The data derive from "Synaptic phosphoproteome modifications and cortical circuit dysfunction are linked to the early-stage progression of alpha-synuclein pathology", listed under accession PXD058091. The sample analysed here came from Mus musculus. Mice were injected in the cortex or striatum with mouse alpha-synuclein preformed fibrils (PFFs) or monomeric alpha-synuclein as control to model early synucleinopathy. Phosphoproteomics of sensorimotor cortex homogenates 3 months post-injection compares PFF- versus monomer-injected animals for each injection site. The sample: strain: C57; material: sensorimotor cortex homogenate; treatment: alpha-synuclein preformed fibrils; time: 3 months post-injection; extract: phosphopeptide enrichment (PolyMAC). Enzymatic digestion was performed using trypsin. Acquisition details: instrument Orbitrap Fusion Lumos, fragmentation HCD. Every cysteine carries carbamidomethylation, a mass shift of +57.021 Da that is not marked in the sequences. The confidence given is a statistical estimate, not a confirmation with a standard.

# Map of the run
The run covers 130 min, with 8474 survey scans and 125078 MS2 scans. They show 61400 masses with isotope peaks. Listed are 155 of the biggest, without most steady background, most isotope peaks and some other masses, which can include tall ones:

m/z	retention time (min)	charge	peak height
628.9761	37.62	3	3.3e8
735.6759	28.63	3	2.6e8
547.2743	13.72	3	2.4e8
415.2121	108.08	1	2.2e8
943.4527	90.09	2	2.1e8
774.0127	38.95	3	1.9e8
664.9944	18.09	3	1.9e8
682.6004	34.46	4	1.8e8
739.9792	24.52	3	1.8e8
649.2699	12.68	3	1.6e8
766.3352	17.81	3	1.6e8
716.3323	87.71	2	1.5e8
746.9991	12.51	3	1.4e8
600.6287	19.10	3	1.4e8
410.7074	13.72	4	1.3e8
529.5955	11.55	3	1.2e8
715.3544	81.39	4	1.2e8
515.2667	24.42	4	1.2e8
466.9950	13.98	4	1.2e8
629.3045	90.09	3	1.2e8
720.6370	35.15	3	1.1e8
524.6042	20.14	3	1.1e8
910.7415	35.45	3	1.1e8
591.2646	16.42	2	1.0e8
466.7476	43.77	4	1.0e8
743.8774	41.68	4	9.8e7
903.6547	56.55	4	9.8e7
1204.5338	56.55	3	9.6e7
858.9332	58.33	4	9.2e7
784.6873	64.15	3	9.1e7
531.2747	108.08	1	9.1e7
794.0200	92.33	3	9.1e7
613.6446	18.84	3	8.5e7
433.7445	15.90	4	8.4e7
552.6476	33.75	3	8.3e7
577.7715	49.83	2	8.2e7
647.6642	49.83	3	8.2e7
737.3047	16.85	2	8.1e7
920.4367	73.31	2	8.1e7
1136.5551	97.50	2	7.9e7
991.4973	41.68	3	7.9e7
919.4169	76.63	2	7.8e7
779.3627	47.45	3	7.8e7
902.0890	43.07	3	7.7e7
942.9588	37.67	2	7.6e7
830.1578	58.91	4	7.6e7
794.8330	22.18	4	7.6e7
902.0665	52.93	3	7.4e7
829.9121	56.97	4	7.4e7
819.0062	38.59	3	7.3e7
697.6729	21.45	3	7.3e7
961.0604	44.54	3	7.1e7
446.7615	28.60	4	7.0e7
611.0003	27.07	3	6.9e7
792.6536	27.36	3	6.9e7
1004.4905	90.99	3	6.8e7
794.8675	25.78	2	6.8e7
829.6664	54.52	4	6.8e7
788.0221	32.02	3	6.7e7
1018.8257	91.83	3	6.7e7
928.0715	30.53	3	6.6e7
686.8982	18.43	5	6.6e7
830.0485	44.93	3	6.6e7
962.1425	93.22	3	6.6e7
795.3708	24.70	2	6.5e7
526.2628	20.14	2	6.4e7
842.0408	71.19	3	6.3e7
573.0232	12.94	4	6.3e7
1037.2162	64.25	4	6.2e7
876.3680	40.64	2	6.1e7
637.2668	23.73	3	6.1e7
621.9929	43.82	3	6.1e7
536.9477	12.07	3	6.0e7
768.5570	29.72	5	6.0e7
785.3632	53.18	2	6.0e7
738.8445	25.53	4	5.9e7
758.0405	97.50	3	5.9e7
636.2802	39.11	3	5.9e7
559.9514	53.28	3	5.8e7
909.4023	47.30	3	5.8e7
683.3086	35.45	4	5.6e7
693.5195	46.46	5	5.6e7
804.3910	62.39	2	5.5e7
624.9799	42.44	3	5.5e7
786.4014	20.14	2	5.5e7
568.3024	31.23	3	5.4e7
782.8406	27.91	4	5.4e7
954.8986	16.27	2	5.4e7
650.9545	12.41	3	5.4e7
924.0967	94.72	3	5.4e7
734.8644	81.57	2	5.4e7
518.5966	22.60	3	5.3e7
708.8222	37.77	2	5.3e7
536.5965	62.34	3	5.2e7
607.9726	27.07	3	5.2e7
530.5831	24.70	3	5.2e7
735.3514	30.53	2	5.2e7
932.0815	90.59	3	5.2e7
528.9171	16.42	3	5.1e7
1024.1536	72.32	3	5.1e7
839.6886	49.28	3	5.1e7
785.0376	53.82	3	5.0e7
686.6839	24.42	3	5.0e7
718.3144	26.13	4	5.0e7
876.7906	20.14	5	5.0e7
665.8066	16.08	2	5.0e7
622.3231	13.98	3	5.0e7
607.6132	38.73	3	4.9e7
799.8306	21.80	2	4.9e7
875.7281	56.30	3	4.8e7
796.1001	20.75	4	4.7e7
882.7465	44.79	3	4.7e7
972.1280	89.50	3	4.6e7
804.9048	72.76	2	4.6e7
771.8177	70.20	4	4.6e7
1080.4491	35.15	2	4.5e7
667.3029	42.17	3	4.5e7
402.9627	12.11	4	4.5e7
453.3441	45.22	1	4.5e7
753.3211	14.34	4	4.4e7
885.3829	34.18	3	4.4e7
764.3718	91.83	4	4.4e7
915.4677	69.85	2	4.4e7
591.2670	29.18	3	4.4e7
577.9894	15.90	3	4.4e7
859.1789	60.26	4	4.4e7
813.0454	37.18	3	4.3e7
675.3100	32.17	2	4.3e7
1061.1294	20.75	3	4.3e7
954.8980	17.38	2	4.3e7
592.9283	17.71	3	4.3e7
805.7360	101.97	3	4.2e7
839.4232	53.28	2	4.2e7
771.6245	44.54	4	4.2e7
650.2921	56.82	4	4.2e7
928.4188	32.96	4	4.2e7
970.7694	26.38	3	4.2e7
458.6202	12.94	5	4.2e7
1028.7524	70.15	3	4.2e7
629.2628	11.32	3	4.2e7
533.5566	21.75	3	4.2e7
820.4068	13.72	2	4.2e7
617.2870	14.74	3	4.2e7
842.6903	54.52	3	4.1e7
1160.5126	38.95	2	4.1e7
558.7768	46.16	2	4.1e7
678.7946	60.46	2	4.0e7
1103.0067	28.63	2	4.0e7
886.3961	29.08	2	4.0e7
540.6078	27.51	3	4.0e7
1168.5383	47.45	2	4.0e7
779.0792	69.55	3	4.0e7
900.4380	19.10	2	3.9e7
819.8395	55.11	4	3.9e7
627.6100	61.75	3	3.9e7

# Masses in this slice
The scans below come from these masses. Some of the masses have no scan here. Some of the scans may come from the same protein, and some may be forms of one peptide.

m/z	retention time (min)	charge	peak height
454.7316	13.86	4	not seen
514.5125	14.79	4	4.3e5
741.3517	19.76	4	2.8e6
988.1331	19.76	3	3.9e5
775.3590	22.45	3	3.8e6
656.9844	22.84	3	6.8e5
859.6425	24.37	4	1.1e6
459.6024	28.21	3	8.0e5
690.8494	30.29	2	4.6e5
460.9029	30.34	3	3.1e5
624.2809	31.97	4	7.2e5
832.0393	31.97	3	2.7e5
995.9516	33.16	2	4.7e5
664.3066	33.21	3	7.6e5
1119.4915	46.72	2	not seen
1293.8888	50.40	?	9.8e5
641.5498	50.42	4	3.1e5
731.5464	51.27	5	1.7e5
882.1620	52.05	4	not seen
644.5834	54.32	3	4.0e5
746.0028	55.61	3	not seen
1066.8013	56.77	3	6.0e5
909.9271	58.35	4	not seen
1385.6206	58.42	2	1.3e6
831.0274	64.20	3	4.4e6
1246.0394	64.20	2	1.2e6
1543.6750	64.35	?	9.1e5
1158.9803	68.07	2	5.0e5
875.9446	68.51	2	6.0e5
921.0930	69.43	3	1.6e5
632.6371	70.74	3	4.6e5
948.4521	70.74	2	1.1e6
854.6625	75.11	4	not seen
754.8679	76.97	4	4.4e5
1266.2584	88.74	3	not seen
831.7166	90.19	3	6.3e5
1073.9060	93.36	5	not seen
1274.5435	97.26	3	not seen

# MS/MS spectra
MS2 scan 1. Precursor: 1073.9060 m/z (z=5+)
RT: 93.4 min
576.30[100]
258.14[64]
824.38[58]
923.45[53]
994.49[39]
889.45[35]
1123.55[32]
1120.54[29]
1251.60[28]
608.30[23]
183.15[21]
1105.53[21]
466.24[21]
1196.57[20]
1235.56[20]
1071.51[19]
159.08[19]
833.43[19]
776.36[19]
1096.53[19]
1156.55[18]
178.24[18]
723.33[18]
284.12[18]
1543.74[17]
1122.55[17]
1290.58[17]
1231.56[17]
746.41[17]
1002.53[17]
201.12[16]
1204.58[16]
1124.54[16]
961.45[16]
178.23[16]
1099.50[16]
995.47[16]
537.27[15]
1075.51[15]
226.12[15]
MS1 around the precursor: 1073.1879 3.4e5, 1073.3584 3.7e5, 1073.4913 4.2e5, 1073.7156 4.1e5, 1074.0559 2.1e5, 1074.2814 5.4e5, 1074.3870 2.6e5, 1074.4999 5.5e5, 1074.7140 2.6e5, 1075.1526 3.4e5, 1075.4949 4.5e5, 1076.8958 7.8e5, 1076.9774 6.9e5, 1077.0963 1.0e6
Annotated peaks: none
Interpretation: unknown

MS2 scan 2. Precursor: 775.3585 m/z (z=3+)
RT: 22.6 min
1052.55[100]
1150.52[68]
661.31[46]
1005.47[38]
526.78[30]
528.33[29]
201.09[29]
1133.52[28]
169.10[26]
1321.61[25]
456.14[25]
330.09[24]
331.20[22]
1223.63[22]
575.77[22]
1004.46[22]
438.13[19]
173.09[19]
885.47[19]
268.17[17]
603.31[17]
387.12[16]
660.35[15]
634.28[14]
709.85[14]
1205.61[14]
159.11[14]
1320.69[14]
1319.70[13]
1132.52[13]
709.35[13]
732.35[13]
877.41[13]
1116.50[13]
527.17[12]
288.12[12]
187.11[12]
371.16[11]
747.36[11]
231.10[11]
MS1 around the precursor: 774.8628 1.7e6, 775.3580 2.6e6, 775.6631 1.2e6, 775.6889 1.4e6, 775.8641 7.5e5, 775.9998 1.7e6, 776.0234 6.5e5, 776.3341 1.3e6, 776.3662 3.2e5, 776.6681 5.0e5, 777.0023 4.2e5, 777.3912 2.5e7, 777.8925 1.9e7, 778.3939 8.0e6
Annotated peaks: [(169.10, "int. AP"), (173.09, "a2"), (201.09, "b2"), (231.10, "int. ET"), (268.17, "int. PAV"), (288.12, "int. EAS"), (371.16, "b4-18"), (526.78, "y10-98^2"), (528.33, "y4"), (575.77, "y10^2"), (709.35, "y13^2"), (709.85, "y13^2 iso1"), (1052.55, "y10-98"), (1132.52, "y10-18"), (1150.52, "y10"), (1319.70, "y13-98"), (1320.69, "y13-98 iso1")]
Interpretation: AETSESSGSAPAVPEASAS[Phospho]PKQR
Match probability: 50%
Also possible: AETSESSGSAPAVPEAS[Phospho]ASPKQR [10%]

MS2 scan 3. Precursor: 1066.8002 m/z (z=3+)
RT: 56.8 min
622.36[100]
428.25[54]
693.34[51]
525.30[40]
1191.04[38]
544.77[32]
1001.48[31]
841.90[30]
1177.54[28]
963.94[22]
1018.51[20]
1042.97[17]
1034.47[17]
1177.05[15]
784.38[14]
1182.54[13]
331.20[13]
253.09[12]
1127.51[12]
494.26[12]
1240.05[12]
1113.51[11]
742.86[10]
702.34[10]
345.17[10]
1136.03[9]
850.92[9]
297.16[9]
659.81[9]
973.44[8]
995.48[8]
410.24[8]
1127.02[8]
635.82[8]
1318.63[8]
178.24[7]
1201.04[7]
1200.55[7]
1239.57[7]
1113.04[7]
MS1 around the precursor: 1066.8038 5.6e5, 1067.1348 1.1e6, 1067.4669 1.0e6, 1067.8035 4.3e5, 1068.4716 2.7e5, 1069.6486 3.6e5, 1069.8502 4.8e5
Annotated peaks: [(297.16, "int. PAQ"), (331.20, "y3"), (345.17, "b3"), (410.24, "y4-18"), (428.25, "y4"), (525.30, "y5"), (544.77, "b9^2"), (622.36, "y6"), (635.82, "b11-98^2"), (693.34, "b12-98^2")]
Interpretation: MGRFPVREDLS[Phospho]DVTDEDT[Phospho]GPAQPPPPSK
Match probability: 75%
Also possible: MGRFPVREDLS[Phospho]DVT[Phospho]DEDTGPAQPPPPSK [15%]

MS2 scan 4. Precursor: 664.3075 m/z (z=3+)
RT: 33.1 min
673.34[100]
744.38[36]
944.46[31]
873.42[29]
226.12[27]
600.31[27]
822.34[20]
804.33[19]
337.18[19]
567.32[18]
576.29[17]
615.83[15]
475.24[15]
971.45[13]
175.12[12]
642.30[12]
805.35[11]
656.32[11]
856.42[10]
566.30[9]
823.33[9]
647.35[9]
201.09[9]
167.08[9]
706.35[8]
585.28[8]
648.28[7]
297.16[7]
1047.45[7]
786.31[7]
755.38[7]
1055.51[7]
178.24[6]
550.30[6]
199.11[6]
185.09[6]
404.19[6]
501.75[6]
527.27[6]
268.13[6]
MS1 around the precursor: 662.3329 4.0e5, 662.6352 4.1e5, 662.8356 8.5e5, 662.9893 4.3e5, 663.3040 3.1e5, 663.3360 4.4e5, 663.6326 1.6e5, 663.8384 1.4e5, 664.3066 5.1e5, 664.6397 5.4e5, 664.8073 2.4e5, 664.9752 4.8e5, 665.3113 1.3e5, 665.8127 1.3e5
Annotated peaks: [(167.08, "int. SP-18"), (175.12, "y1"), (185.09, "int. SP"), (199.11, "b2-17"), (201.09, "int. AE"), (226.12, "int. PQ"), (297.16, "int. PQA"), (337.18, "y6^2"), (475.24, "y4"), (550.30, "b6-98"), (576.29, "y5"), (648.28, "b6"), (656.32, "y6-17"), (673.34, "y6"), (744.38, "y7"), (804.33, "b8-18"), (822.34, "b8"), (873.42, "y8"), (944.46, "y9"), (1047.45, "b10")]
Interpretation: KSS[Phospho]PPASSPQAEAPTGGWR
Match probability: 80%
Also possible: KS[Phospho]SPPASSPQAEAPTGGWR [15%]

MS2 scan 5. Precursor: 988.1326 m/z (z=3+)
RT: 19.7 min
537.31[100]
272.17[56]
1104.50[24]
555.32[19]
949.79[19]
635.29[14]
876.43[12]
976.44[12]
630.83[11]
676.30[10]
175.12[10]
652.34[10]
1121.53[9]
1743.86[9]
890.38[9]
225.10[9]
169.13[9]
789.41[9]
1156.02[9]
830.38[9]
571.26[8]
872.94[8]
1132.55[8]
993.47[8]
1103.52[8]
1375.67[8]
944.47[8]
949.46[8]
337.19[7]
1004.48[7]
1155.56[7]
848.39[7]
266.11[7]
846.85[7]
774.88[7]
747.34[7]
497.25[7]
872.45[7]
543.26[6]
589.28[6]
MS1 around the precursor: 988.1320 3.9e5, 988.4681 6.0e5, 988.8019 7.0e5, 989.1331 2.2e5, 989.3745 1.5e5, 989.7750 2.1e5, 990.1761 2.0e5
Annotated peaks: [(175.12, "y1"), (225.10, "int. SH"), (266.11, "b3-17"), (272.17, "y2"), (497.25, "b10^2"), (537.31, "y5-98"), (589.28, "b6-17"), (630.83, "y11-98^2"), (635.29, "y5"), (652.34, "y6-98"), (676.30, "b7-17"), (747.34, "b8-17"), (789.41, "y7-98"), (848.39, "b9-17"), (872.45, "y16-98^2"), (876.43, "y8-98"), (976.44, "b10-17"), (993.47, "b10"), (1004.48, "y9-98"), (1103.52, "b11-18"), (1104.50, "b11-17"), (1121.53, "b11"), (1132.55, "y10-98"), (1155.56, "b22-18^2"), (1156.02, "b22-17^2"), (1375.67, "y12-98"), (1743.86, "y16-98")]
Interpretation: QGPVSHSATQQPVTADKQQSHDPVS[Phospho]PR
Match probability: 90%

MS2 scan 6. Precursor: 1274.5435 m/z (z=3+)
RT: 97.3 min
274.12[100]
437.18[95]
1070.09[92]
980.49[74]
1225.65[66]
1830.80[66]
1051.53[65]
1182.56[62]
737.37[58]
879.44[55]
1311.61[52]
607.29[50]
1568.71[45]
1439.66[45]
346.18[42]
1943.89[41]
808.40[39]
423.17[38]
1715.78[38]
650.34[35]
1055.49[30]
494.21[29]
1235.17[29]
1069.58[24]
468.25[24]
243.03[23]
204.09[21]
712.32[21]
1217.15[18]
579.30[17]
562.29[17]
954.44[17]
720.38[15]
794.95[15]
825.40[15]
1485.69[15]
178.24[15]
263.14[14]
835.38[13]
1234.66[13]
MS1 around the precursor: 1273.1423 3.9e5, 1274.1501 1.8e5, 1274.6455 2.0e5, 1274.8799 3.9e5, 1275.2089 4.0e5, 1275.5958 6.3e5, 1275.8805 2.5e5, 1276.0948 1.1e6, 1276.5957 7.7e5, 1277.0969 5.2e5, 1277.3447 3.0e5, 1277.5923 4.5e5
Annotated peaks: [(468.25, "y4"), (712.32, "y6"), (825.40, "y7"), (954.44, "y8"), (1055.49, "y9")]
Interpretation: GLPY[Phospho]GGSCGGGIDGGGSSVTTSGEFSNDITELEDSFSK
Match probability: 40%
Also possible: GLPYGGSCGGGIDGGGSSVTTSGEFS[Phospho]NDITELEDSFSK [15%]

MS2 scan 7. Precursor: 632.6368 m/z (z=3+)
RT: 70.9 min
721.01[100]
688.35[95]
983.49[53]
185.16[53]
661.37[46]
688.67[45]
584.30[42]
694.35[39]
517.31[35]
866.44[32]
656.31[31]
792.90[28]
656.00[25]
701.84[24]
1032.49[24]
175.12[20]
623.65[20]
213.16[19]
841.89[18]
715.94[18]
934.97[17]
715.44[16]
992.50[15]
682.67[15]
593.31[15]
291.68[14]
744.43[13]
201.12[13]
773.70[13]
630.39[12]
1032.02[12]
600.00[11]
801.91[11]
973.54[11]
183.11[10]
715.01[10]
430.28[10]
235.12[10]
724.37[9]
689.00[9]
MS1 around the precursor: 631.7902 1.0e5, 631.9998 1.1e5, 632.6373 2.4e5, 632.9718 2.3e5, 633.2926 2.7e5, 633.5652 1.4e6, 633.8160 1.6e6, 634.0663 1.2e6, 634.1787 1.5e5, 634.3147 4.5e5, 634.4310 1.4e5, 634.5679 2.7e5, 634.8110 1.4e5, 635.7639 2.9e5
Annotated peaks: [(175.12, "y1"), (201.12, "a2"), (430.28, "y4"), (517.31, "y5"), (630.39, "y6"), (744.43, "y7"), (973.54, "y10")]
Interpretation: EVAEVS[Phospho]PMSAANISIAAR
Match probability: 90%

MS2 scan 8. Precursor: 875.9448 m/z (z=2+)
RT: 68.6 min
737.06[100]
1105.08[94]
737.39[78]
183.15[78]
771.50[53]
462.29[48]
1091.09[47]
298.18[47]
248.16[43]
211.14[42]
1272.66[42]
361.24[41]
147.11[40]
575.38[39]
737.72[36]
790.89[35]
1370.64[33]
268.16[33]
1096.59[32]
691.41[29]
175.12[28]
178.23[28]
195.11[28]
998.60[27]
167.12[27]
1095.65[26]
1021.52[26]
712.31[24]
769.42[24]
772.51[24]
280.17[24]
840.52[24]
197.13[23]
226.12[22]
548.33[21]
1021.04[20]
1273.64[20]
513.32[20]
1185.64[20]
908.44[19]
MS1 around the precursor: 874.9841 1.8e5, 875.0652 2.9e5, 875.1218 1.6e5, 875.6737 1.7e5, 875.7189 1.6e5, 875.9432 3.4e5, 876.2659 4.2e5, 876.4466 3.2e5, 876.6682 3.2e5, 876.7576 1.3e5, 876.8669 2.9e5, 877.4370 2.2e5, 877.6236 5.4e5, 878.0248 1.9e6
Annotated peaks: [(147.11, "y1"), (248.16, "y2"), (268.16, "b3"), (280.17, "int. PLS-18"), (298.18, "int. PLS"), (361.24, "y3"), (462.29, "y4"), (575.38, "y5"), (771.50, "y7"), (790.89, "y14^2"), (840.52, "y8-98"), (1185.64, "y11-98"), (1272.66, "y12-98"), (1370.64, "y12")]
Interpretation: VAPLSACNS[Phospho]PVLTLTK
Match probability: 98%

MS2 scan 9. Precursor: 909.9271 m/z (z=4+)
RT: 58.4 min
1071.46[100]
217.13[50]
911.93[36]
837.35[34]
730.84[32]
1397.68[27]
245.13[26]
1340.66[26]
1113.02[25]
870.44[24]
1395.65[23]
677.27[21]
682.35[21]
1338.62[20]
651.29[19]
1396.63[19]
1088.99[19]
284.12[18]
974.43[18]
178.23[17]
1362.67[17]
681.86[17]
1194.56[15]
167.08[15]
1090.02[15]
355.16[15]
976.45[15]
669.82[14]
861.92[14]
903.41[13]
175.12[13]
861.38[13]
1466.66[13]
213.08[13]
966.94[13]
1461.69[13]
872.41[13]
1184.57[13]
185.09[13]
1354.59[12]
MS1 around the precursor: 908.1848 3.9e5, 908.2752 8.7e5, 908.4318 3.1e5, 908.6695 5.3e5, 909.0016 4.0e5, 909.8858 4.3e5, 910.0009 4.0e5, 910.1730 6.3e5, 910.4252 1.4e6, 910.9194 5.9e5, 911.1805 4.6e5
Annotated peaks: [(167.08, "int. PS-18"), (175.12, "y1"), (185.09, "int. PS"), (284.12, "int. PEG"), (355.16, "int. PEGA"), (651.29, "y6"), (669.82, "y13^2"), (677.27, "b5"), (681.86, "b13-98^2"), (682.35, "b13-98^2 iso1"), (730.84, "b13^2"), (837.35, "y8"), (872.41, "b16^2"), (903.41, "y19-17^2"), (911.93, "y19^2"), (966.94, "y21-18^2"), (1071.46, "y10"), (1088.99, "y23^2"), (1113.02, "b22-17^2"), (1338.62, "y13"), (1395.65, "y14"), (1466.66, "y15")]
Interpretation: [Gln->pyro-Glu]-QRS[Phospho]LEKGPSLSVDPEGAPSTAAGPGLPHGEGSTACR
Match probability: 55%
Also possible: [Gln->pyro-Glu]-QRSLEKGPSLS[Phospho]VDPEGAPSTAAGPGLPHGEGSTACR [20%]; [Gln->pyro-Glu]-QRSLEKGPS[Phospho]LSVDPEGAPSTAAGPGLPHGEGSTACR [15%]

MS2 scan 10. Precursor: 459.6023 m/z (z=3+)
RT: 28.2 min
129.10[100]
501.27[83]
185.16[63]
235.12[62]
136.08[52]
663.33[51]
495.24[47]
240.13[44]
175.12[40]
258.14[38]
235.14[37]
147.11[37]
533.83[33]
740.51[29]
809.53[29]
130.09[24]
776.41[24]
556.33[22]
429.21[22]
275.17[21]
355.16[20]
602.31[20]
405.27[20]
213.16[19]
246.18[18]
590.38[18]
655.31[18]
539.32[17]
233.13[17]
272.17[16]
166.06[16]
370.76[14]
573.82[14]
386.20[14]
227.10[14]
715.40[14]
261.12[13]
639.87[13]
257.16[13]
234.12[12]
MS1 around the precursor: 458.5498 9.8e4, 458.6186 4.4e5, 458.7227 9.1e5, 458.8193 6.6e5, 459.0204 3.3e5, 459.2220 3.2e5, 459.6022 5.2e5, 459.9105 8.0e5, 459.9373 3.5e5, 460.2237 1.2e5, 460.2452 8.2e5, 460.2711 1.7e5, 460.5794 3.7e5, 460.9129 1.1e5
Annotated peaks: [(129.10, "y1-18"), (130.09, "y1-17"), (147.11, "y1"), (185.16, "a2"), (213.16, "b2"), (246.18, "y2"), (370.76, "y7^2"), (405.27, "y8-98^2"), (533.83, "y10-98^2"), (539.32, "b5-98"), (573.82, "y10-18^2"), (590.38, "y11-98^2"), (740.51, "y7"), (809.53, "y8-98")]
Interpretation: VLEKS[Phospho]PGKLVVK
Match probability: 99%
Further peaks fit a co-eluting peptide: PHPYPALTPEQK, 3+, precursor 459.91. Ions: b2 235.12, y2 275.17, b4 495.24, y4 501.27, y5 602.31, b6 663.33, y6 715.40, b7 776.41

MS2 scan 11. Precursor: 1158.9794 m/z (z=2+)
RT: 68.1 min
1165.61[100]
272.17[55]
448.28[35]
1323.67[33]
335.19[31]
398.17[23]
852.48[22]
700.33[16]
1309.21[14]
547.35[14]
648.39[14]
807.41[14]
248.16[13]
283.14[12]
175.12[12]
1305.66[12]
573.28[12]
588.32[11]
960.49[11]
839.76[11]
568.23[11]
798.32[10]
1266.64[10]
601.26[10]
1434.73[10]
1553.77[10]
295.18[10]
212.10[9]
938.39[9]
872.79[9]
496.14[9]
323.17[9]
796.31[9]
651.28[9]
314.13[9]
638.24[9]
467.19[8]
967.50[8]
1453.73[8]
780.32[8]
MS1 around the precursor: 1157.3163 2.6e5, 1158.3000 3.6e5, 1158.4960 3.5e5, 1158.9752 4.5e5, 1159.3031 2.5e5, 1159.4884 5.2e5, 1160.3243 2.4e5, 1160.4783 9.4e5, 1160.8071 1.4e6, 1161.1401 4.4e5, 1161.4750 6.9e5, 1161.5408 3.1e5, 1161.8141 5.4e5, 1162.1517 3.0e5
Annotated peaks: [(212.10, "b3-98"), (248.16, "y2"), (283.14, "b4-98"), (314.13, "int. PTD"), (335.19, "y3"), (398.17, "b5-98"), (448.28, "y4"), (496.14, "b5"), (547.35, "y5"), (648.39, "y6"), (852.48, "y8"), (967.50, "y9"), (1165.61, "y11"), (1266.64, "y12"), (1305.66, "y13-18"), (1323.67, "y13"), (1434.73, "y14-18"), (1553.77, "y15")]
Interpretation: AAS[Phospho]ADS[Phospho]TTEGTPTDGFTVLSTK
Match probability: 50%
Also possible: AAS[Phospho]ADST[Phospho]TEGTPTDGFTVLSTK [45%]

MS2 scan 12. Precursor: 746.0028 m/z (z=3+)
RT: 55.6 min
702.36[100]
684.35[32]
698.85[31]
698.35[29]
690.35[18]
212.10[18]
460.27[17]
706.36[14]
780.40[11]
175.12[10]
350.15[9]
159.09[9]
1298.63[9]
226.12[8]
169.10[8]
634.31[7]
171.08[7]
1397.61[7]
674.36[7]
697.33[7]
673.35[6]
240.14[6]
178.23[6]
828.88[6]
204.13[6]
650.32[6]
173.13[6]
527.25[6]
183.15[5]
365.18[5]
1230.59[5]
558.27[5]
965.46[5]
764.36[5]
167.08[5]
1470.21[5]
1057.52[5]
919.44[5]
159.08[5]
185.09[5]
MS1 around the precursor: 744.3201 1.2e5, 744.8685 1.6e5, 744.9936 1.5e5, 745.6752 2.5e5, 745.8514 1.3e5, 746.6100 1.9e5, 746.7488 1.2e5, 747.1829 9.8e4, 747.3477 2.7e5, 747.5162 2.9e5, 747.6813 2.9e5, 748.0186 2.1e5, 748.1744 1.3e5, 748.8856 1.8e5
Annotated peaks: [(159.08, "b2"), (159.09, "immonium W"), (204.13, "y2"), (212.10, "b3-18"), (690.35, "y6"), (698.35, "y14-98^2"), (698.85, "y14-98^2 iso1"), (828.88, "y15^2"), (1057.52, "y10-98"), (1298.63, "y13-98")]
Interpretation: GTAYWYPPGSAARS[Phospho]PPYEGK as its M+1 isotope
Match probability: 75%
Also possible: GTAYWYPPGS[Phospho]AARSPPYEGK as its M+1 isotope [15%]

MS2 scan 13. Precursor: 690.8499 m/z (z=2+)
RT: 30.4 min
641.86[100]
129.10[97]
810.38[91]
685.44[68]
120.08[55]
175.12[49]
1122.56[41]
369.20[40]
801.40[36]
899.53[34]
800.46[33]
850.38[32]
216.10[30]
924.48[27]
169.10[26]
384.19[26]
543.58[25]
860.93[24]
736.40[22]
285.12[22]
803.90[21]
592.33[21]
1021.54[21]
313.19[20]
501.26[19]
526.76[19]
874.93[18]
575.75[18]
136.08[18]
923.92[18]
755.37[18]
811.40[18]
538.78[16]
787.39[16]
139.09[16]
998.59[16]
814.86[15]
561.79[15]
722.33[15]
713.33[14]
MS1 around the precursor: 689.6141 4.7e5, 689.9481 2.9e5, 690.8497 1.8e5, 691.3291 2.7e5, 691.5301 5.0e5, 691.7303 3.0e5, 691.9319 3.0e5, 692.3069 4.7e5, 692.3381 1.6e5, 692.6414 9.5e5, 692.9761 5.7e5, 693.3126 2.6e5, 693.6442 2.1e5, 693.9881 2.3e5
Annotated peaks: [(175.12, "y1"), (216.10, "b2"), (285.12, "b3-98"), (384.19, "b4-98"), (641.86, "precursor-98^2"), (685.44, "y6"), (800.46, "y7"), (899.53, "y8"), (998.59, "y9")]
Interpretation: SQS[Phospho]VVDPTALKR
Match probability: 85%
Also possible: S[Phospho]QSVVDPTALKR [10%]

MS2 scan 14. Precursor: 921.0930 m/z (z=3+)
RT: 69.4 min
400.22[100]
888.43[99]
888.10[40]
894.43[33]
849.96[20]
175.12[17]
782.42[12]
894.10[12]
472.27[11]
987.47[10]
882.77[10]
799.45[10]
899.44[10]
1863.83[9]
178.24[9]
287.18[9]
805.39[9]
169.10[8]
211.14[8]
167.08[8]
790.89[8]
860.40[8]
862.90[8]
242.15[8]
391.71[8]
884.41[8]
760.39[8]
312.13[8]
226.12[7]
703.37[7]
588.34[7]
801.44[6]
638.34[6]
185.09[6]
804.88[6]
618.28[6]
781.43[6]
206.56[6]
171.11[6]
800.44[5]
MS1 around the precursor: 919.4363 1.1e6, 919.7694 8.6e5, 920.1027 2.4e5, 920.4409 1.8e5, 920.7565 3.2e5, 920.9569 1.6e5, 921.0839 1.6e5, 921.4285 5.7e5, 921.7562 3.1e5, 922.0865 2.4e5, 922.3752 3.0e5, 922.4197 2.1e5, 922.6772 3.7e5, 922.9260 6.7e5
Annotated peaks: [(175.12, "y1"), (242.15, "b2"), (287.18, "y4^2"), (391.71, "y6-17^2"), (400.22, "y6^2"), (781.43, "y6-18"), (782.42, "y6-17"), (799.45, "y6"), (860.40, "y14-98^2"), (888.10, "precursor-98^3"), (888.43, "precursor-98^3 iso1"), (1863.83, "b16-98")]
Interpretation: LQNLRASCEALYS[Phospho]EMDPEERLR as its M+1 isotope
Match probability: 35%
Also possible: LQNLRAS[Phospho]CEALYSEMDPEERLR as its M+1 isotope [25%]

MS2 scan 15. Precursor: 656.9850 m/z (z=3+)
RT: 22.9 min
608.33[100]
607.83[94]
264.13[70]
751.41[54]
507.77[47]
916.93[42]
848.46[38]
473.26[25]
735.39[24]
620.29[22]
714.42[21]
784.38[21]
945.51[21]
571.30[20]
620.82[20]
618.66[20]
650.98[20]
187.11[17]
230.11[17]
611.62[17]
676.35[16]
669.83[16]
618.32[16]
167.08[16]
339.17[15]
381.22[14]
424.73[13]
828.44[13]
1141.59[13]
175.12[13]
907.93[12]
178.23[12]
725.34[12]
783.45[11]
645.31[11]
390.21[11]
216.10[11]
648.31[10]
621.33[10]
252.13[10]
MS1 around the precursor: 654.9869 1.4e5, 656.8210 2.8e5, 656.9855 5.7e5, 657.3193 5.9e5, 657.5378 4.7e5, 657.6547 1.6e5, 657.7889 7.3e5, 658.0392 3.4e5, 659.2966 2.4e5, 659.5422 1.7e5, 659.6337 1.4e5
Annotated peaks: [(175.12, "y1"), (216.10, "b2"), (390.21, "y3"), (571.30, "y10-98^2"), (620.29, "y10^2"), (650.98, "precursor-18^3"), (669.83, "y11^2"), (714.42, "y6"), (725.34, "y12-17^2"), (735.39, "y13-98^2"), (783.45, "y7-98"), (784.38, "y13^2"), (828.44, "y15-98^2"), (1141.59, "y10-98")]
Interpretation: QSSVTQVTEQS[Phospho]PKVQSR
Match probability: 98%

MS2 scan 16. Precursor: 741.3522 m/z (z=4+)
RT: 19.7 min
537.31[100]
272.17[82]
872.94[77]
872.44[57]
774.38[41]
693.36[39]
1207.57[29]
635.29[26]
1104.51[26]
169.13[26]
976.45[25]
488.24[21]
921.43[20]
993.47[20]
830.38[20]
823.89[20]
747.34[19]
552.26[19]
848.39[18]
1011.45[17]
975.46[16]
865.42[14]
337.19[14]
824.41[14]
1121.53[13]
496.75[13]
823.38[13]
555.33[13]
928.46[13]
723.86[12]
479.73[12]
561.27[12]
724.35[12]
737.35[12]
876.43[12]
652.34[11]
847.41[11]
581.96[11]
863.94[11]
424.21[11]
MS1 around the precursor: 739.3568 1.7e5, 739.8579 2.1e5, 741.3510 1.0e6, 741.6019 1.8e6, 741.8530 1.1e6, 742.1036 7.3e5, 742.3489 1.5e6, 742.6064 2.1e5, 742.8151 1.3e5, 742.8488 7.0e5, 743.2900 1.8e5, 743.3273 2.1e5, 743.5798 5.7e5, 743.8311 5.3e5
Same neutral mass as scan 5, at another charge and at about the same time. Recurring here: that scan's b10, b11, y2 and y5.
Annotated peaks: [(272.17, "y2"), (424.21, "b9-18^2"), (488.24, "b10-18^2"), (537.31, "y5-98"), (552.26, "b11-18^2"), (561.27, "b11^2"), (635.29, "y5"), (652.34, "y6-98"), (723.86, "y13-98^2"), (747.34, "b8-17"), (774.38, "y14-98^2"), (823.38, "y14^2"), (847.41, "b9-18"), (848.39, "b9-17"), (865.42, "b9"), (872.44, "y16-98^2"), (872.94, "y16-98^2 iso1"), (876.43, "y8-98"), (921.43, "y16^2"), (975.46, "b10-18"), (976.45, "b10-17"), (993.47, "b10"), (1104.51, "b11-17"), (1121.53, "b11")]
Interpretation: QGPVSHSATQQPVTADKQQSHDPVS[Phospho]PR
Match probability: 90%

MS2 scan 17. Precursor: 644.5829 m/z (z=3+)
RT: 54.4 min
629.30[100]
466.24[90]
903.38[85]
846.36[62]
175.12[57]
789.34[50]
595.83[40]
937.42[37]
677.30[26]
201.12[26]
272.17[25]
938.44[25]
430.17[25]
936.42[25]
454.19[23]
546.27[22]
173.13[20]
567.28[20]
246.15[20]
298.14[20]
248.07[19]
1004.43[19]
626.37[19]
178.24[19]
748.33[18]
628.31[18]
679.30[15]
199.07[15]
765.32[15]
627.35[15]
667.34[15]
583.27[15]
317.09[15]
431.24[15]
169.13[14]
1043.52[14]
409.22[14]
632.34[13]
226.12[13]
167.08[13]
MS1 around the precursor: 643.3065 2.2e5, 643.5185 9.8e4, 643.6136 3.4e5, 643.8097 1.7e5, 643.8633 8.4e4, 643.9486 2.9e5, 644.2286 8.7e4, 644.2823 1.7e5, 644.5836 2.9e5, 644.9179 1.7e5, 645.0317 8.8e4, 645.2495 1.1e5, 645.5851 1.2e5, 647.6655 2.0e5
Annotated peaks: [(175.12, "y1"), (246.15, "y2"), (248.07, "b2"), (317.09, "b3-98"), (409.22, "y3"), (430.17, "b4-98"), (466.24, "y4"), (629.30, "y5"), (789.34, "y6"), (846.36, "y7"), (903.38, "y8"), (1004.43, "y9")]
Interpretation: SCS[Phospho]LDLGDTGGCYGYAR
Match probability: 90%
Also possible: S[Phospho]CSLDLGDTGGCYGYAR [5%]

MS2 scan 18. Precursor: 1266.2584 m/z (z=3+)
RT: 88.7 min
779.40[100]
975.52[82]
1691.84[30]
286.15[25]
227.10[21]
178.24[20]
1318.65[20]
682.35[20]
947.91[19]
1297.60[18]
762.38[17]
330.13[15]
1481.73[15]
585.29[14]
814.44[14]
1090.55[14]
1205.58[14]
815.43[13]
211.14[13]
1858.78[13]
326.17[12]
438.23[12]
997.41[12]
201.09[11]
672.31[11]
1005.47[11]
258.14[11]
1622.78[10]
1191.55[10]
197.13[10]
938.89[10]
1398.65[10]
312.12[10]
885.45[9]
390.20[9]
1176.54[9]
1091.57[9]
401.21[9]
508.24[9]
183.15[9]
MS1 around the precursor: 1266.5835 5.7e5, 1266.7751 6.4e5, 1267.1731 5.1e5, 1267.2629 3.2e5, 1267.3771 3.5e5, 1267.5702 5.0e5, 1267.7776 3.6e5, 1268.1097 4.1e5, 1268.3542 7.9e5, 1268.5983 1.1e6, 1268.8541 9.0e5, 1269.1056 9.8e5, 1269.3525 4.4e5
Annotated peaks: [(183.15, "int. LP-28"), (197.13, "int. PV"), (211.14, "int. LP"), (227.10, "int. PE"), (258.14, "int. KE"), (286.15, "b2"), (326.17, "int. DLP"), (390.20, "y7^2"), (401.21, "y3"), (508.24, "b8^2"), (585.29, "y5"), (682.35, "y6"), (762.38, "y7-17"), (779.40, "y7"), (947.91, "b17-98^2"), (975.52, "y9"), (1090.55, "y10"), (1205.58, "y11"), (1318.65, "y12"), (1481.73, "y13"), (1691.84, "y15")]
Interpretation: RESKEQQEDSS[Phospho]ATSFSDLPLYLDDPVPPPSPER
Match probability: 20%
Also possible: RESKEQQEDS[Phospho]SATSFSDLPLYLDDPVPPPSPER [20%]; RESKEQQEDSSATS[Phospho]FSDLPLYLDDPVPPPSPER [15%]; RESKEQQEDSSATSFS[Phospho]DLPLYLDDPVPPPSPER [15%]

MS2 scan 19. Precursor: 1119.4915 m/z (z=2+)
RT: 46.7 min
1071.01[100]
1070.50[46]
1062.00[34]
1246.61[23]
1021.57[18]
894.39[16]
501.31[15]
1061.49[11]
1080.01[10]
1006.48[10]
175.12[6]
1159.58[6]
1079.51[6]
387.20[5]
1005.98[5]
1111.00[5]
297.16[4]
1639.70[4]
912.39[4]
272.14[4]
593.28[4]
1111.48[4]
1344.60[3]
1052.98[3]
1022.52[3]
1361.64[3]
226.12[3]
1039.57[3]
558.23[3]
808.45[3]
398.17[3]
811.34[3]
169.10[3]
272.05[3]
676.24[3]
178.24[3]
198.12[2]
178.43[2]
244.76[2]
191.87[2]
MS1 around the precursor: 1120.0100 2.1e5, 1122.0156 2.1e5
Annotated peaks: [(175.12, "y1"), (387.20, "b3"), (501.31, "y4"), (593.28, "b5-98"), (894.39, "b7-98"), (1005.98, "y17-98^2"), (1006.48, "y17-98^2 iso1"), (1070.50, "precursor-98^2"), (1071.01, "precursor-98^2 iso1"), (1159.58, "y10"), (1246.61, "y11"), (1361.64, "y12")]
Interpretation: ETRHS[Phospho]WDSPAFNNDVVQR
Match probability: 80%
Also possible: ETRHSWDS[Phospho]PAFNNDVVQR [5%]

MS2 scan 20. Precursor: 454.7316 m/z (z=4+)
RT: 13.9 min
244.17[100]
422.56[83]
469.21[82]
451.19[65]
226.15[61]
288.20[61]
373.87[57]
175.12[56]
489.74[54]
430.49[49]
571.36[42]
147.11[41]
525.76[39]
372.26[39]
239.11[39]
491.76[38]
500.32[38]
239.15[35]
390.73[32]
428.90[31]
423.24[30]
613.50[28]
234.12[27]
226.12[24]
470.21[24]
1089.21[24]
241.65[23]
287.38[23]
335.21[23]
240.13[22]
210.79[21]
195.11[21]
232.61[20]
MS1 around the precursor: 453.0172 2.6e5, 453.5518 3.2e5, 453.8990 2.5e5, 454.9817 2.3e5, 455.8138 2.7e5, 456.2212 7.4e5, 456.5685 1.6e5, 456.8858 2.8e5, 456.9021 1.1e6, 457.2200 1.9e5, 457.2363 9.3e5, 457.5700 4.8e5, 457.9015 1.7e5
Annotated peaks: [(147.11, "y1"), (226.15, "y2-18"), (239.11, "b2"), (244.17, "y2"), (372.26, "y3"), (451.19, "b4-18"), (469.21, "b4"), (500.32, "y4"), (525.76, "b10-98^2"), (571.36, "y5")]
Interpretation: HTETVDKGLS[Phospho]PAQKPK
Match probability: 95%

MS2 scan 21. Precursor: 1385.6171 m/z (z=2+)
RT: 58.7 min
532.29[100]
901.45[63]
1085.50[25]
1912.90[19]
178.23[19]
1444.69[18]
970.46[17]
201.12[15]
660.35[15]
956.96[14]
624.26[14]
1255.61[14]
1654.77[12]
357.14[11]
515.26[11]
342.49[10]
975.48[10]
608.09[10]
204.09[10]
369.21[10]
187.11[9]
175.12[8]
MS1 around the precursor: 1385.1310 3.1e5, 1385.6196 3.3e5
Annotated peaks: [(175.12, "y1"), (187.11, "int. VS"), (201.12, "b2"), (357.14, "int. PGSD"), (369.21, "b4-18"), (515.26, "y4-17"), (532.29, "y4"), (660.35, "y5"), (901.45, "y8"), (956.96, "y19-98^2"), (970.46, "y9-98"), (1085.50, "y10-98"), (1255.61, "y12-98"), (1654.77, "y15"), (1912.90, "y19-98")]
Interpretation: TVSVEGDAPGSDLSTAVDS[Phospho]PGSQPPYR as its M+1 isotope
Match probability: 90%

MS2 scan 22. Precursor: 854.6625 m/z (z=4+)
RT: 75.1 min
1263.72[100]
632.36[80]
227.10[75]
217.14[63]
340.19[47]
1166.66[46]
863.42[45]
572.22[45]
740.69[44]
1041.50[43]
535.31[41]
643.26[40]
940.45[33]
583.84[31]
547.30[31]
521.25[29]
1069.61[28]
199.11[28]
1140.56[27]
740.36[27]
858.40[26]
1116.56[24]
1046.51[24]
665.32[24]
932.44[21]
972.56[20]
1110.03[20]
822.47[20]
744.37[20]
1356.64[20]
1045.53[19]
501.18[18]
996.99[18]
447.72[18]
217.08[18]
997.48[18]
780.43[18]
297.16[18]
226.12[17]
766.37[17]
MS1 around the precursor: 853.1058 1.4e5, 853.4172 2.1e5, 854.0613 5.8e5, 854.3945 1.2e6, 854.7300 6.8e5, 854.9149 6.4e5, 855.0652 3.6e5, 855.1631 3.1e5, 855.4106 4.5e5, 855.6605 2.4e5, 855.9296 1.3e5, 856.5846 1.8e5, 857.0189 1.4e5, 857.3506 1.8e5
Annotated peaks: [(217.08, "int. TD"), (217.14, "a2"), (226.12, "int. QP"), (297.16, "int. PAQ"), (521.25, "b9-98^2"), (535.31, "y10^2"), (547.30, "y5"), (583.84, "y11^2"), (632.36, "y12^2"), (744.37, "b6"), (780.43, "y15^2"), (972.56, "y9"), (1041.50, "b9-98"), (1069.61, "y10"), (1140.56, "b10-98"), (1166.66, "y11"), (1263.72, "y12"), (1356.64, "b12-98")]
Interpretation: FPVREDLS[Phospho]DVTDEDTGPAQPPPPSKLPGAFR
Match probability: 90%

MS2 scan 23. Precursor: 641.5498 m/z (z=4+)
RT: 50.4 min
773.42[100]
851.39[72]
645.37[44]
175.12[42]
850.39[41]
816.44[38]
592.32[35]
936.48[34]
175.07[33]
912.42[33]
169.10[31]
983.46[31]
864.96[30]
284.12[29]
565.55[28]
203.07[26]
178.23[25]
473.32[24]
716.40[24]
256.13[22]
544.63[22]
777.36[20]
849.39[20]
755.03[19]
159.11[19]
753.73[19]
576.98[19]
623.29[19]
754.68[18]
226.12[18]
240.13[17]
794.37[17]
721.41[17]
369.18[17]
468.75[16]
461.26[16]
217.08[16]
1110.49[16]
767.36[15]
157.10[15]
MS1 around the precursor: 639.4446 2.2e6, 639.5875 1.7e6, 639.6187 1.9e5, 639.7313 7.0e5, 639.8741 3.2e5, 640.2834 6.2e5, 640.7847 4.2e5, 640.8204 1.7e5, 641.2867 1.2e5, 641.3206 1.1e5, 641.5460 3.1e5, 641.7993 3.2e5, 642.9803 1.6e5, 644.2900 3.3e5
Annotated peaks: [(175.07, "a2"), (175.12, "y1"), (203.07, "b2"), (284.12, "b3-18"), (468.75, "y9^2"), (473.32, "y4"), (645.37, "y6"), (716.40, "y7"), (754.68, "y21^3"), (773.42, "y8"), (936.48, "y9")]
Interpretation: DSVN[Deamidated]GT[Phospho]LARSSLEDTYGAGDGLKR
Match probability: 40%
Also possible: DSVNGTLARSS[Phospho]LEDTYGAGDGLKR as its M+1 isotope [15%]; DSVNGT[Phospho]LARSSLEDTYGAGDGLKR as its M+1 isotope [15%]; DSVNGTLARS[Phospho]SLEDTYGAGDGLKR as its M+1 isotope [10%]

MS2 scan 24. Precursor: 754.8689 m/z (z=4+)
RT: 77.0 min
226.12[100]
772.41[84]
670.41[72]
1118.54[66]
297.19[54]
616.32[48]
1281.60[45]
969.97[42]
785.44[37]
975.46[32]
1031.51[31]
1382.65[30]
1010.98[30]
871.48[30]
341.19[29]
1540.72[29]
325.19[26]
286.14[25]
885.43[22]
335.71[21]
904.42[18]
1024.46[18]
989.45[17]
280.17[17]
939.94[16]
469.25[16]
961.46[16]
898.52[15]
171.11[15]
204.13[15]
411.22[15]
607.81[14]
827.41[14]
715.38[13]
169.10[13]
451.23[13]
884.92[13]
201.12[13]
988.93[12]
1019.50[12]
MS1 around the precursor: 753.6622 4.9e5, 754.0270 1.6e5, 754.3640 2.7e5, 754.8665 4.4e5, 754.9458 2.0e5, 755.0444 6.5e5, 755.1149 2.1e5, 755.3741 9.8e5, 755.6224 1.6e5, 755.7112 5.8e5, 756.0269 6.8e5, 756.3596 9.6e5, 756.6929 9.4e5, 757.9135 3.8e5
Annotated peaks: [(335.71, "y6^2"), (411.22, "int. PDVV"), (670.41, "y6"), (785.44, "y7"), (898.52, "y8"), (904.42, "b16-98^2"), (939.94, "b17-98^2"), (961.46, "y18^2"), (975.46, "b18-98^2"), (988.93, "b17^2"), (1010.98, "b19-98^2"), (1024.46, "b18^2")]
Interpretation: IKEEVLS[Phospho]ESETEAHQDAAALDPDVVIK
Match probability: 60%
Also possible: IKEEVLSES[Phospho]ETEAHQDAAALDPDVVIK [20%]; IKEEVLSESET[Phospho]EAHQDAAALDPDVVIK [5%]
Further peaks fit a co-eluting peptide: GPAVGIDLGTTYSCVGVFQHGK, 3+, precursor 755.04. Ions: y2 204.13, b3 226.12, b4 325.19, y3 341.19, y4 469.25, y5 616.32, y7 772.41, y8 871.48, y9 1031.51, y10 1118.54, y12 1382.65, y14 1540.72

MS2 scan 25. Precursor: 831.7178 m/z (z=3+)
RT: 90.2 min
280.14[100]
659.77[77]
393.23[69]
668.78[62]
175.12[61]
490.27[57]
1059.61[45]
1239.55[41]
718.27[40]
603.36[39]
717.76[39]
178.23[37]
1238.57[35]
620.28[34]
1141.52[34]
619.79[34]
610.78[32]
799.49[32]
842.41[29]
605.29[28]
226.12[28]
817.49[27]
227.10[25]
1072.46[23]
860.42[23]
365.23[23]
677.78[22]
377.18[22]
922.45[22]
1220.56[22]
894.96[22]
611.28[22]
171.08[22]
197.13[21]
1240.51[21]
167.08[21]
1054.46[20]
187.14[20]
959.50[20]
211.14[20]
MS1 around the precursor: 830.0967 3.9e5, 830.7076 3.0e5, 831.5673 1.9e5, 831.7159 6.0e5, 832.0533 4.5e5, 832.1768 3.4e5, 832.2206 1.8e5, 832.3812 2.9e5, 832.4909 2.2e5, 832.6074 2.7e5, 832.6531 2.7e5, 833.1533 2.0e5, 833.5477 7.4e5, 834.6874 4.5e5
Annotated peaks: [(175.12, "y1"), (211.14, "int. LP"), (227.10, "int. EP"), (280.14, "b3"), (365.23, "a4"), (377.18, "y3"), (393.23, "b4"), (490.27, "y4"), (603.36, "b6"), (605.29, "y5"), (668.78, "y12-98^2"), (717.76, "y12^2"), (718.27, "y12^2 iso1"), (799.49, "b8-18"), (817.49, "b8"), (860.42, "y8-98"), (1059.61, "b10")]
Interpretation: AAHLPLLTIEPPS[Phospho]DSS[Phospho]VDLSDR
Match probability: 45%
Also possible: AAHLPLLTIEPPS[Phospho]DS[Phospho]SVDLSDR [35%]; AAHLPLLTIEPPSDS[Phospho]S[Phospho]VDLSDR [5%]

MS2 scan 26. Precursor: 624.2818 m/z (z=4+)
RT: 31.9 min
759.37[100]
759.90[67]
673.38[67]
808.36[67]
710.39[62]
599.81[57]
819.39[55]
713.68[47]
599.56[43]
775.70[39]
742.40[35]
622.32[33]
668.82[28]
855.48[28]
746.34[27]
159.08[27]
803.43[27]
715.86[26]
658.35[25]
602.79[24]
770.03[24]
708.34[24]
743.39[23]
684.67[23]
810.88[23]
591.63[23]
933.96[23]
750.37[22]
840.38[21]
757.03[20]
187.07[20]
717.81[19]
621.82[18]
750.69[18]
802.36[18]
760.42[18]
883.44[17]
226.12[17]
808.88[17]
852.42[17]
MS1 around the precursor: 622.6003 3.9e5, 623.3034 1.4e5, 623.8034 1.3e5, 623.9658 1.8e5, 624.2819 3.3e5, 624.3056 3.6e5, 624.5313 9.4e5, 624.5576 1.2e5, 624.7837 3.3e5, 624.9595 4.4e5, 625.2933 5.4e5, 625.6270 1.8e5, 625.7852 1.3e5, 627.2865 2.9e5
Annotated peaks: [(159.08, "int. SA"), (187.07, "int. GE"), (602.79, "y9^2"), (668.82, "y11-98^2"), (673.38, "y5"), (717.81, "y11^2"), (742.40, "y6-98"), (746.34, "y19^3"), (759.37, "b8"), (802.36, "y13-17^2"), (808.36, "y21^3"), (819.39, "y14-98^2"), (840.38, "y6"), (855.48, "y7-98"), (883.44, "y15-98^2"), (933.96, "y16-98^2")]
Interpretation: AGESANTKDSVDDNHLS[Phospho]PSRWK
Match probability: 90%

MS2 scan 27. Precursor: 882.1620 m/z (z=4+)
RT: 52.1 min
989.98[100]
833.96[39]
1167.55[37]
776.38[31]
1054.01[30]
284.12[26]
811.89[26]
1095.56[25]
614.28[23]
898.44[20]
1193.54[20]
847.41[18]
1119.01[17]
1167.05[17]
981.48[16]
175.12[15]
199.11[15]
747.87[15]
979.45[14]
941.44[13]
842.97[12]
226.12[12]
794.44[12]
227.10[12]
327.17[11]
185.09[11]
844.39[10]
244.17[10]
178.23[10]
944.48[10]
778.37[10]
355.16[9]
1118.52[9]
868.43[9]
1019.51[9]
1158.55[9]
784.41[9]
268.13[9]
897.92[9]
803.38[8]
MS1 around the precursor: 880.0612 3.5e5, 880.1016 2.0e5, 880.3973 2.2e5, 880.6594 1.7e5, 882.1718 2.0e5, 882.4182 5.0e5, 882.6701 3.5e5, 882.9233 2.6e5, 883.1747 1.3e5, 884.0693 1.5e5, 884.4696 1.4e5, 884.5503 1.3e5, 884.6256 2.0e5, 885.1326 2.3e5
Annotated peaks: [(175.12, "y1"), (185.09, "int. PS"), (199.11, "int. PE-28"), (226.12, "int. GAP"), (227.10, "int. PE"), (284.12, "int. PEG"), (355.16, "int. PEGA"), (614.28, "y11^2"), (747.87, "y14^2"), (776.38, "y15^2"), (778.37, "y24^3"), (794.44, "b8-98"), (803.38, "y16-17^2"), (811.89, "y16^2"), (847.41, "y17^2"), (897.92, "y18^2"), (941.44, "y19^2"), (979.45, "b9"), (989.98, "y20^2"), (1054.01, "y22^2"), (1095.56, "b11-98"), (1118.52, "y23^2"), (1119.01, "y23^2 iso1"), (1158.55, "y24-17^2"), (1167.05, "y24^2"), (1167.55, "y24^2 iso1"), (1193.54, "b11")]
Interpretation: S[Phospho]LEKGPSLSVDPEGAPSTAAGPGLPHGEGSTACRR
Match probability: 40%
Also possible: SLEKGPS[Phospho]LSVDPEGAPSTAAGPGLPHGEGSTACRR [35%]; SLEKGPSLS[Phospho]VDPEGAPSTAAGPGLPHGEGSTACRR [10%]

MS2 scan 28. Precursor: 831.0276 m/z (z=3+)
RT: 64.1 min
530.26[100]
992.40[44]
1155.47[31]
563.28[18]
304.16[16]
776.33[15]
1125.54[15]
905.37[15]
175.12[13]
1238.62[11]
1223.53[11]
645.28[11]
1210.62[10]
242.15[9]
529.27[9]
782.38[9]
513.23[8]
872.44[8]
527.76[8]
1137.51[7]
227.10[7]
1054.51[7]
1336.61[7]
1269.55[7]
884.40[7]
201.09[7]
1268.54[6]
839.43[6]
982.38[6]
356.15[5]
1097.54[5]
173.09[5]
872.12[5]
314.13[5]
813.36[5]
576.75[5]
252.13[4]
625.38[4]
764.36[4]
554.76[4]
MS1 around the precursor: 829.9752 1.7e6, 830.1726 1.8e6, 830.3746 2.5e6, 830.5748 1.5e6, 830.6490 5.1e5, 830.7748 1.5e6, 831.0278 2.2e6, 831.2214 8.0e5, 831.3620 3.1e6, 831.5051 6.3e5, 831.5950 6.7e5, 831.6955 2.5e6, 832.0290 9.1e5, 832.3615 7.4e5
Annotated peaks: [(173.09, "int. EA-28"), (175.12, "y1"), (201.09, "int. EA"), (227.10, "int. PE"), (242.15, "b2"), (304.16, "y2"), (356.15, "int. PEE"), (513.23, "y4-17"), (527.76, "b9-98^2"), (530.26, "y4"), (563.28, "b10-98^2"), (576.75, "b9^2"), (625.38, "b5"), (645.28, "y5"), (776.33, "y6"), (905.37, "y7"), (992.40, "y8"), (1054.51, "b9-98"), (1125.54, "b10-98"), (1155.47, "y9"), (1223.53, "b10"), (1238.62, "b11-98"), (1268.54, "y10"), (1269.55, "y10 iso1"), (1336.61, "b11")]
Interpretation: LQNLRAS[Phospho]CEALYSEMDPEER
Match probability: 99%

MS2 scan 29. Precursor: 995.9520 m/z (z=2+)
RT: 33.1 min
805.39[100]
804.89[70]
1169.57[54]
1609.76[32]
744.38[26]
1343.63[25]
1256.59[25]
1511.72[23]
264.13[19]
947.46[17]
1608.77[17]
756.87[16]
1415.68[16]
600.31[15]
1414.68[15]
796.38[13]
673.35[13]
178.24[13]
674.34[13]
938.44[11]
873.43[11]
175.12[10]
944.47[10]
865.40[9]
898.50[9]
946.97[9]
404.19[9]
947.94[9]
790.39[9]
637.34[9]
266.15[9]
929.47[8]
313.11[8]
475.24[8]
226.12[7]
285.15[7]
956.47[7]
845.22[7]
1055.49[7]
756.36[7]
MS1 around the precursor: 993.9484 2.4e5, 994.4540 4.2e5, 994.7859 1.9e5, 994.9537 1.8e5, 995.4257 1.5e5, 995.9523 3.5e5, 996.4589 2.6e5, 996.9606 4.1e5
Annotated peaks: [(175.12, "y1"), (226.12, "int. PQ"), (266.15, "int. PPA"), (285.15, "b3-98"), (475.24, "y4"), (637.34, "b7-98"), (673.35, "y6"), (744.38, "y7"), (756.36, "y15^2"), (796.38, "y16-17^2"), (804.89, "y16^2"), (805.39, "y16^2 iso1"), (873.43, "y8"), (944.47, "y9"), (946.97, "precursor-98^2"), (947.46, "precursor-98^2 iso1"), (1055.49, "y10-17"), (1169.57, "y11"), (1256.59, "y12"), (1343.63, "y13"), (1414.68, "y14"), (1415.68, "y14 iso1"), (1511.72, "y15"), (1608.77, "y16"), (1609.76, "y16 iso1")]
Interpretation: KSS[Phospho]PPASSPQAEAPTGGWR
Match probability: 85%
Also possible: KS[Phospho]SPPASSPQAEAPTGGWR [15%]

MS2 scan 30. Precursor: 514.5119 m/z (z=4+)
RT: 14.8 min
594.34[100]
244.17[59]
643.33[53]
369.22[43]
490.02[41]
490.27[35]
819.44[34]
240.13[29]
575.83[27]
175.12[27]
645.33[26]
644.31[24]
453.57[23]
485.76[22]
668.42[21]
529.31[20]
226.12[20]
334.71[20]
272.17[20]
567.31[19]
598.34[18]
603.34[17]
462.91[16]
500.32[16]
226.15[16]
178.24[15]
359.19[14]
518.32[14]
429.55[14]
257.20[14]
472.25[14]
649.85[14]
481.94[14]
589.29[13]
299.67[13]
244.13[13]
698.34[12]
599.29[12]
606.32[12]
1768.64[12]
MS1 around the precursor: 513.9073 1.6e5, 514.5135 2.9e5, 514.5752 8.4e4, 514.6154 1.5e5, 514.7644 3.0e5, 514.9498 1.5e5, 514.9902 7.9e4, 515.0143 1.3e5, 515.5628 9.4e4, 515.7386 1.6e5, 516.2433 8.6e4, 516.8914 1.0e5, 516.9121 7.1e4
Annotated peaks: [(226.15, "y2-18"), (240.13, "b2"), (244.17, "y2"), (334.71, "y6^2"), (359.19, "b3-18"), (369.22, "y7-98^2"), (490.02, "precursor-98^4"), (490.27, "precursor-98^4 iso1"), (500.32, "y4"), (518.32, "y10-98^2"), (567.31, "y10^2"), (575.83, "y11-98^2"), (645.33, "b12-98^2"), (668.42, "y6")]
Interpretation: [Gln->pyro-Glu]-QKHTETVDKGLS[Phospho]PAQKPK
Match probability: 90%

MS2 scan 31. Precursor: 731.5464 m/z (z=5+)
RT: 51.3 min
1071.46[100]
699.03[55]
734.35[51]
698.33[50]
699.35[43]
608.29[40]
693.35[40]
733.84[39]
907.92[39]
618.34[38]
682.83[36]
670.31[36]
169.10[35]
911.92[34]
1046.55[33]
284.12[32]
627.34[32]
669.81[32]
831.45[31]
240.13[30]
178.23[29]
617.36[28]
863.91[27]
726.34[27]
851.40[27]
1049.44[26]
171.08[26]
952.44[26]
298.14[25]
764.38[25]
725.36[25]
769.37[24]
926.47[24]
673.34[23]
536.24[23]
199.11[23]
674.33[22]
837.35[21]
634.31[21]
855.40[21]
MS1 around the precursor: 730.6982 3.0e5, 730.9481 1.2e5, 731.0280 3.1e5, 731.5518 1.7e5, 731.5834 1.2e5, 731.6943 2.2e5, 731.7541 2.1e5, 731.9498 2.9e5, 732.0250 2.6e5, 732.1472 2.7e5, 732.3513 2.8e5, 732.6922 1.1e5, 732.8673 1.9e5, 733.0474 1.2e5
Annotated peaks: [(284.12, "int. PEG"), (536.24, "y10^2"), (608.29, "y19^3"), (669.81, "y13^2"), (670.31, "y13^2 iso1"), (673.34, "b12-17^2"), (698.33, "y14^2"), (726.34, "y23^3"), (733.84, "y15^2"), (769.37, "y16^2"), (837.35, "y8"), (907.92, "b17-17^2"), (911.92, "y19^2"), (952.44, "y29^3"), (1071.46, "y10")]
Interpretation: QRSLEKGPSLS[Phospho]VDPEGAPSTAAGPGLPHGEGSTACR
Match probability: 35%
Also possible: QRSLEKGPS[Phospho]LSVDPEGAPSTAAGPGLPHGEGSTACR [25%]; QRS[Phospho]LEKGPSLSVDPEGAPSTAAGPGLPHGEGSTACR [20%]

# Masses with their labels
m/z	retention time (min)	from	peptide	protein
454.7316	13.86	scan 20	HTETVDKGLS[Phospho]PAQKPK	Znf638
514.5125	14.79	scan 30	[Gln->pyro-Glu]-QKHTETVDKGLS[Phospho]PAQKPK	Znf638
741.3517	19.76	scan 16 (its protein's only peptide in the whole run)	QGPVSHSATQQPVTADKQQSHDPVS[Phospho]PR	Wac (rests on one peptide)
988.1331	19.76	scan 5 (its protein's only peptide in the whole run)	QGPVSHSATQQPVTADKQQSHDPVS[Phospho]PR	Wac (rests on one peptide)
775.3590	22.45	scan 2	AETSESSGSAPAVPEASAS[Phospho]PKQR (only a guess)	Mecp2, if the peptide is right
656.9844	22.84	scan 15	QSSVTQVTEQS[Phospho]PKVQSR	Znf638
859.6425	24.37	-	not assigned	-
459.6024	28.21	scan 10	VLEKS[Phospho]PGKLVVK	Mecp2
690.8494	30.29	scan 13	SQS[Phospho]VVDPTALKR (site uncertain)	Clvs2
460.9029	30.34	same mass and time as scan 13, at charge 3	SQS[Phospho]VVDPTALKR (site uncertain)	Clvs2
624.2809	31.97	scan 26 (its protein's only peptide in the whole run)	AGESANTKDSVDDNHLS[Phospho]PSRWK	Kcnb2 (rests on one peptide)
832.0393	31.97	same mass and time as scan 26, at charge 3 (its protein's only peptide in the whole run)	AGESANTKDSVDDNHLS[Phospho]PSRWK	Kcnb2 (rests on one peptide)
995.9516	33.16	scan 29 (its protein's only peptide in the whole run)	KSS[Phospho]PPASSPQAEAPTGGWR (site uncertain)	GRK6 (rests on one peptide)
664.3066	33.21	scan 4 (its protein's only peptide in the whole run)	KSS[Phospho]PPASSPQAEAPTGGWR (site uncertain)	GRK6 (rests on one peptide)
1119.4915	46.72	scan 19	ETRHS[Phospho]WDSPAFNNDVVQR (site uncertain)	Iqsec2
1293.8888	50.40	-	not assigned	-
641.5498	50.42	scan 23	DSVN[Deamidated]GT[Phospho]LARSSLEDTYGAGDGLKR (modification uncertain)	Iqsec2
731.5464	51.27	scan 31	QRSLEKGPSLS[Phospho]VDPEGAPSTAAGPGLPHGEGSTACR (site uncertain)	Cacna1b
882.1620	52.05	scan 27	S[Phospho]LEKGPSLSVDPEGAPSTAAGPGLPHGEGSTACRR (site uncertain)	Cacna1b
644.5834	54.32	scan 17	SCS[Phospho]LDLGDTGGCYGYAR (site uncertain)	Lrfn4
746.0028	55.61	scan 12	GTAYWYPPGSAARS[Phospho]PPYEGK as its M+1 isotope (site uncertain)	Ahdc1
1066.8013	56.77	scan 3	MGRFPVREDLS[Phospho]DVTDEDT[Phospho]GPAQPPPPSK (site uncertain)	Rabl6
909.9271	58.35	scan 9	[Gln->pyro-Glu]-QRS[Phospho]LEKGPSLSVDPEGAPSTAAGPGLPHGEGSTACR (site uncertain)	Cacna1b
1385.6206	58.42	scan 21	TVSVEGDAPGSDLSTAVDS[Phospho]PGSQPPYR as its M+1 isotope	a variant or close relative of Iqsec2
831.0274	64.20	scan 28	LQNLRAS[Phospho]CEALYSEMDPEER	Cacna1b
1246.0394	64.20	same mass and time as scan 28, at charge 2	LQNLRAS[Phospho]CEALYSEMDPEER	Cacna1b
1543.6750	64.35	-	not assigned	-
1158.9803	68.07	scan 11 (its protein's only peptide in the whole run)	AAS[Phospho]ADS[Phospho]TTEGTPTDGFTVLSTK (site uncertain)	Macroh2a1 (rests on one peptide)
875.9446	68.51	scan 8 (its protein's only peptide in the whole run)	VAPLSACNS[Phospho]PVLTLTK	Slc35f3 (rests on one peptide)
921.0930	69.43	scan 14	LQNLRASCEALYS[Phospho]EMDPEERLR as its M+1 isotope (only a guess)	Cacna1b, if the peptide is right
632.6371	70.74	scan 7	EVAEVS[Phospho]PMSAANISIAAR	Cacna1b
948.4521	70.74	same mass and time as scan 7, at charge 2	EVAEVS[Phospho]PMSAANISIAAR	Cacna1b
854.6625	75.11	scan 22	FPVREDLS[Phospho]DVTDEDTGPAQPPPPSKLPGAFR	Rabl6
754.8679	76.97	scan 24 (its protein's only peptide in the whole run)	IKEEVLS[Phospho]ESETEAHQDAAALDPDVVIK (site uncertain)	Anapc4 (rests on one peptide)
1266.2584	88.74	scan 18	RESKEQQEDSS[Phospho]ATSFSDLPLYLDDPVPPPSPER (only a guess)	Iqsec2, if the peptide is right
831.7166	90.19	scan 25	AAHLPLLTIEPPS[Phospho]DSS[Phospho]VDLSDR (site uncertain)	Iqsec2
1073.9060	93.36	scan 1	not assigned	-
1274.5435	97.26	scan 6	GLPY[Phospho]GGSCGGGIDGGGSSVTTSGEFSNDITELEDSFSK (only a guess)	Iqsec2, if the peptide is right

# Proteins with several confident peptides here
- Scans 3 and 22: 2 peptides of Rab-like protein 6 (Rabl6, Q5U3K5). These scans cover residues 584-617 of its 725 residues.
- Scans 7, 9, 27, 28 and 31: 4 peptides of Voltage-dependent N-type calcium channel subunit alpha-1B (Cacna1b, O55017). These scans cover residues 740-757, 777-796 and 2054-2090 of its 2327 residues. Scan 14 may belong here too.
- Scans 15, 20 and 30: 3 peptides of Zinc finger protein 638 (Znf638, Q61464). These scans cover residues 118-134 and 595-612 of its 1960 residues.
- Scans 19, 21, 23 and 25: 4 peptides of IQ motif and SEC7 domain-containing protein 2 (Iqsec2, Q5DU25) or of its close relatives. Scans 6 and 18 may belong here too.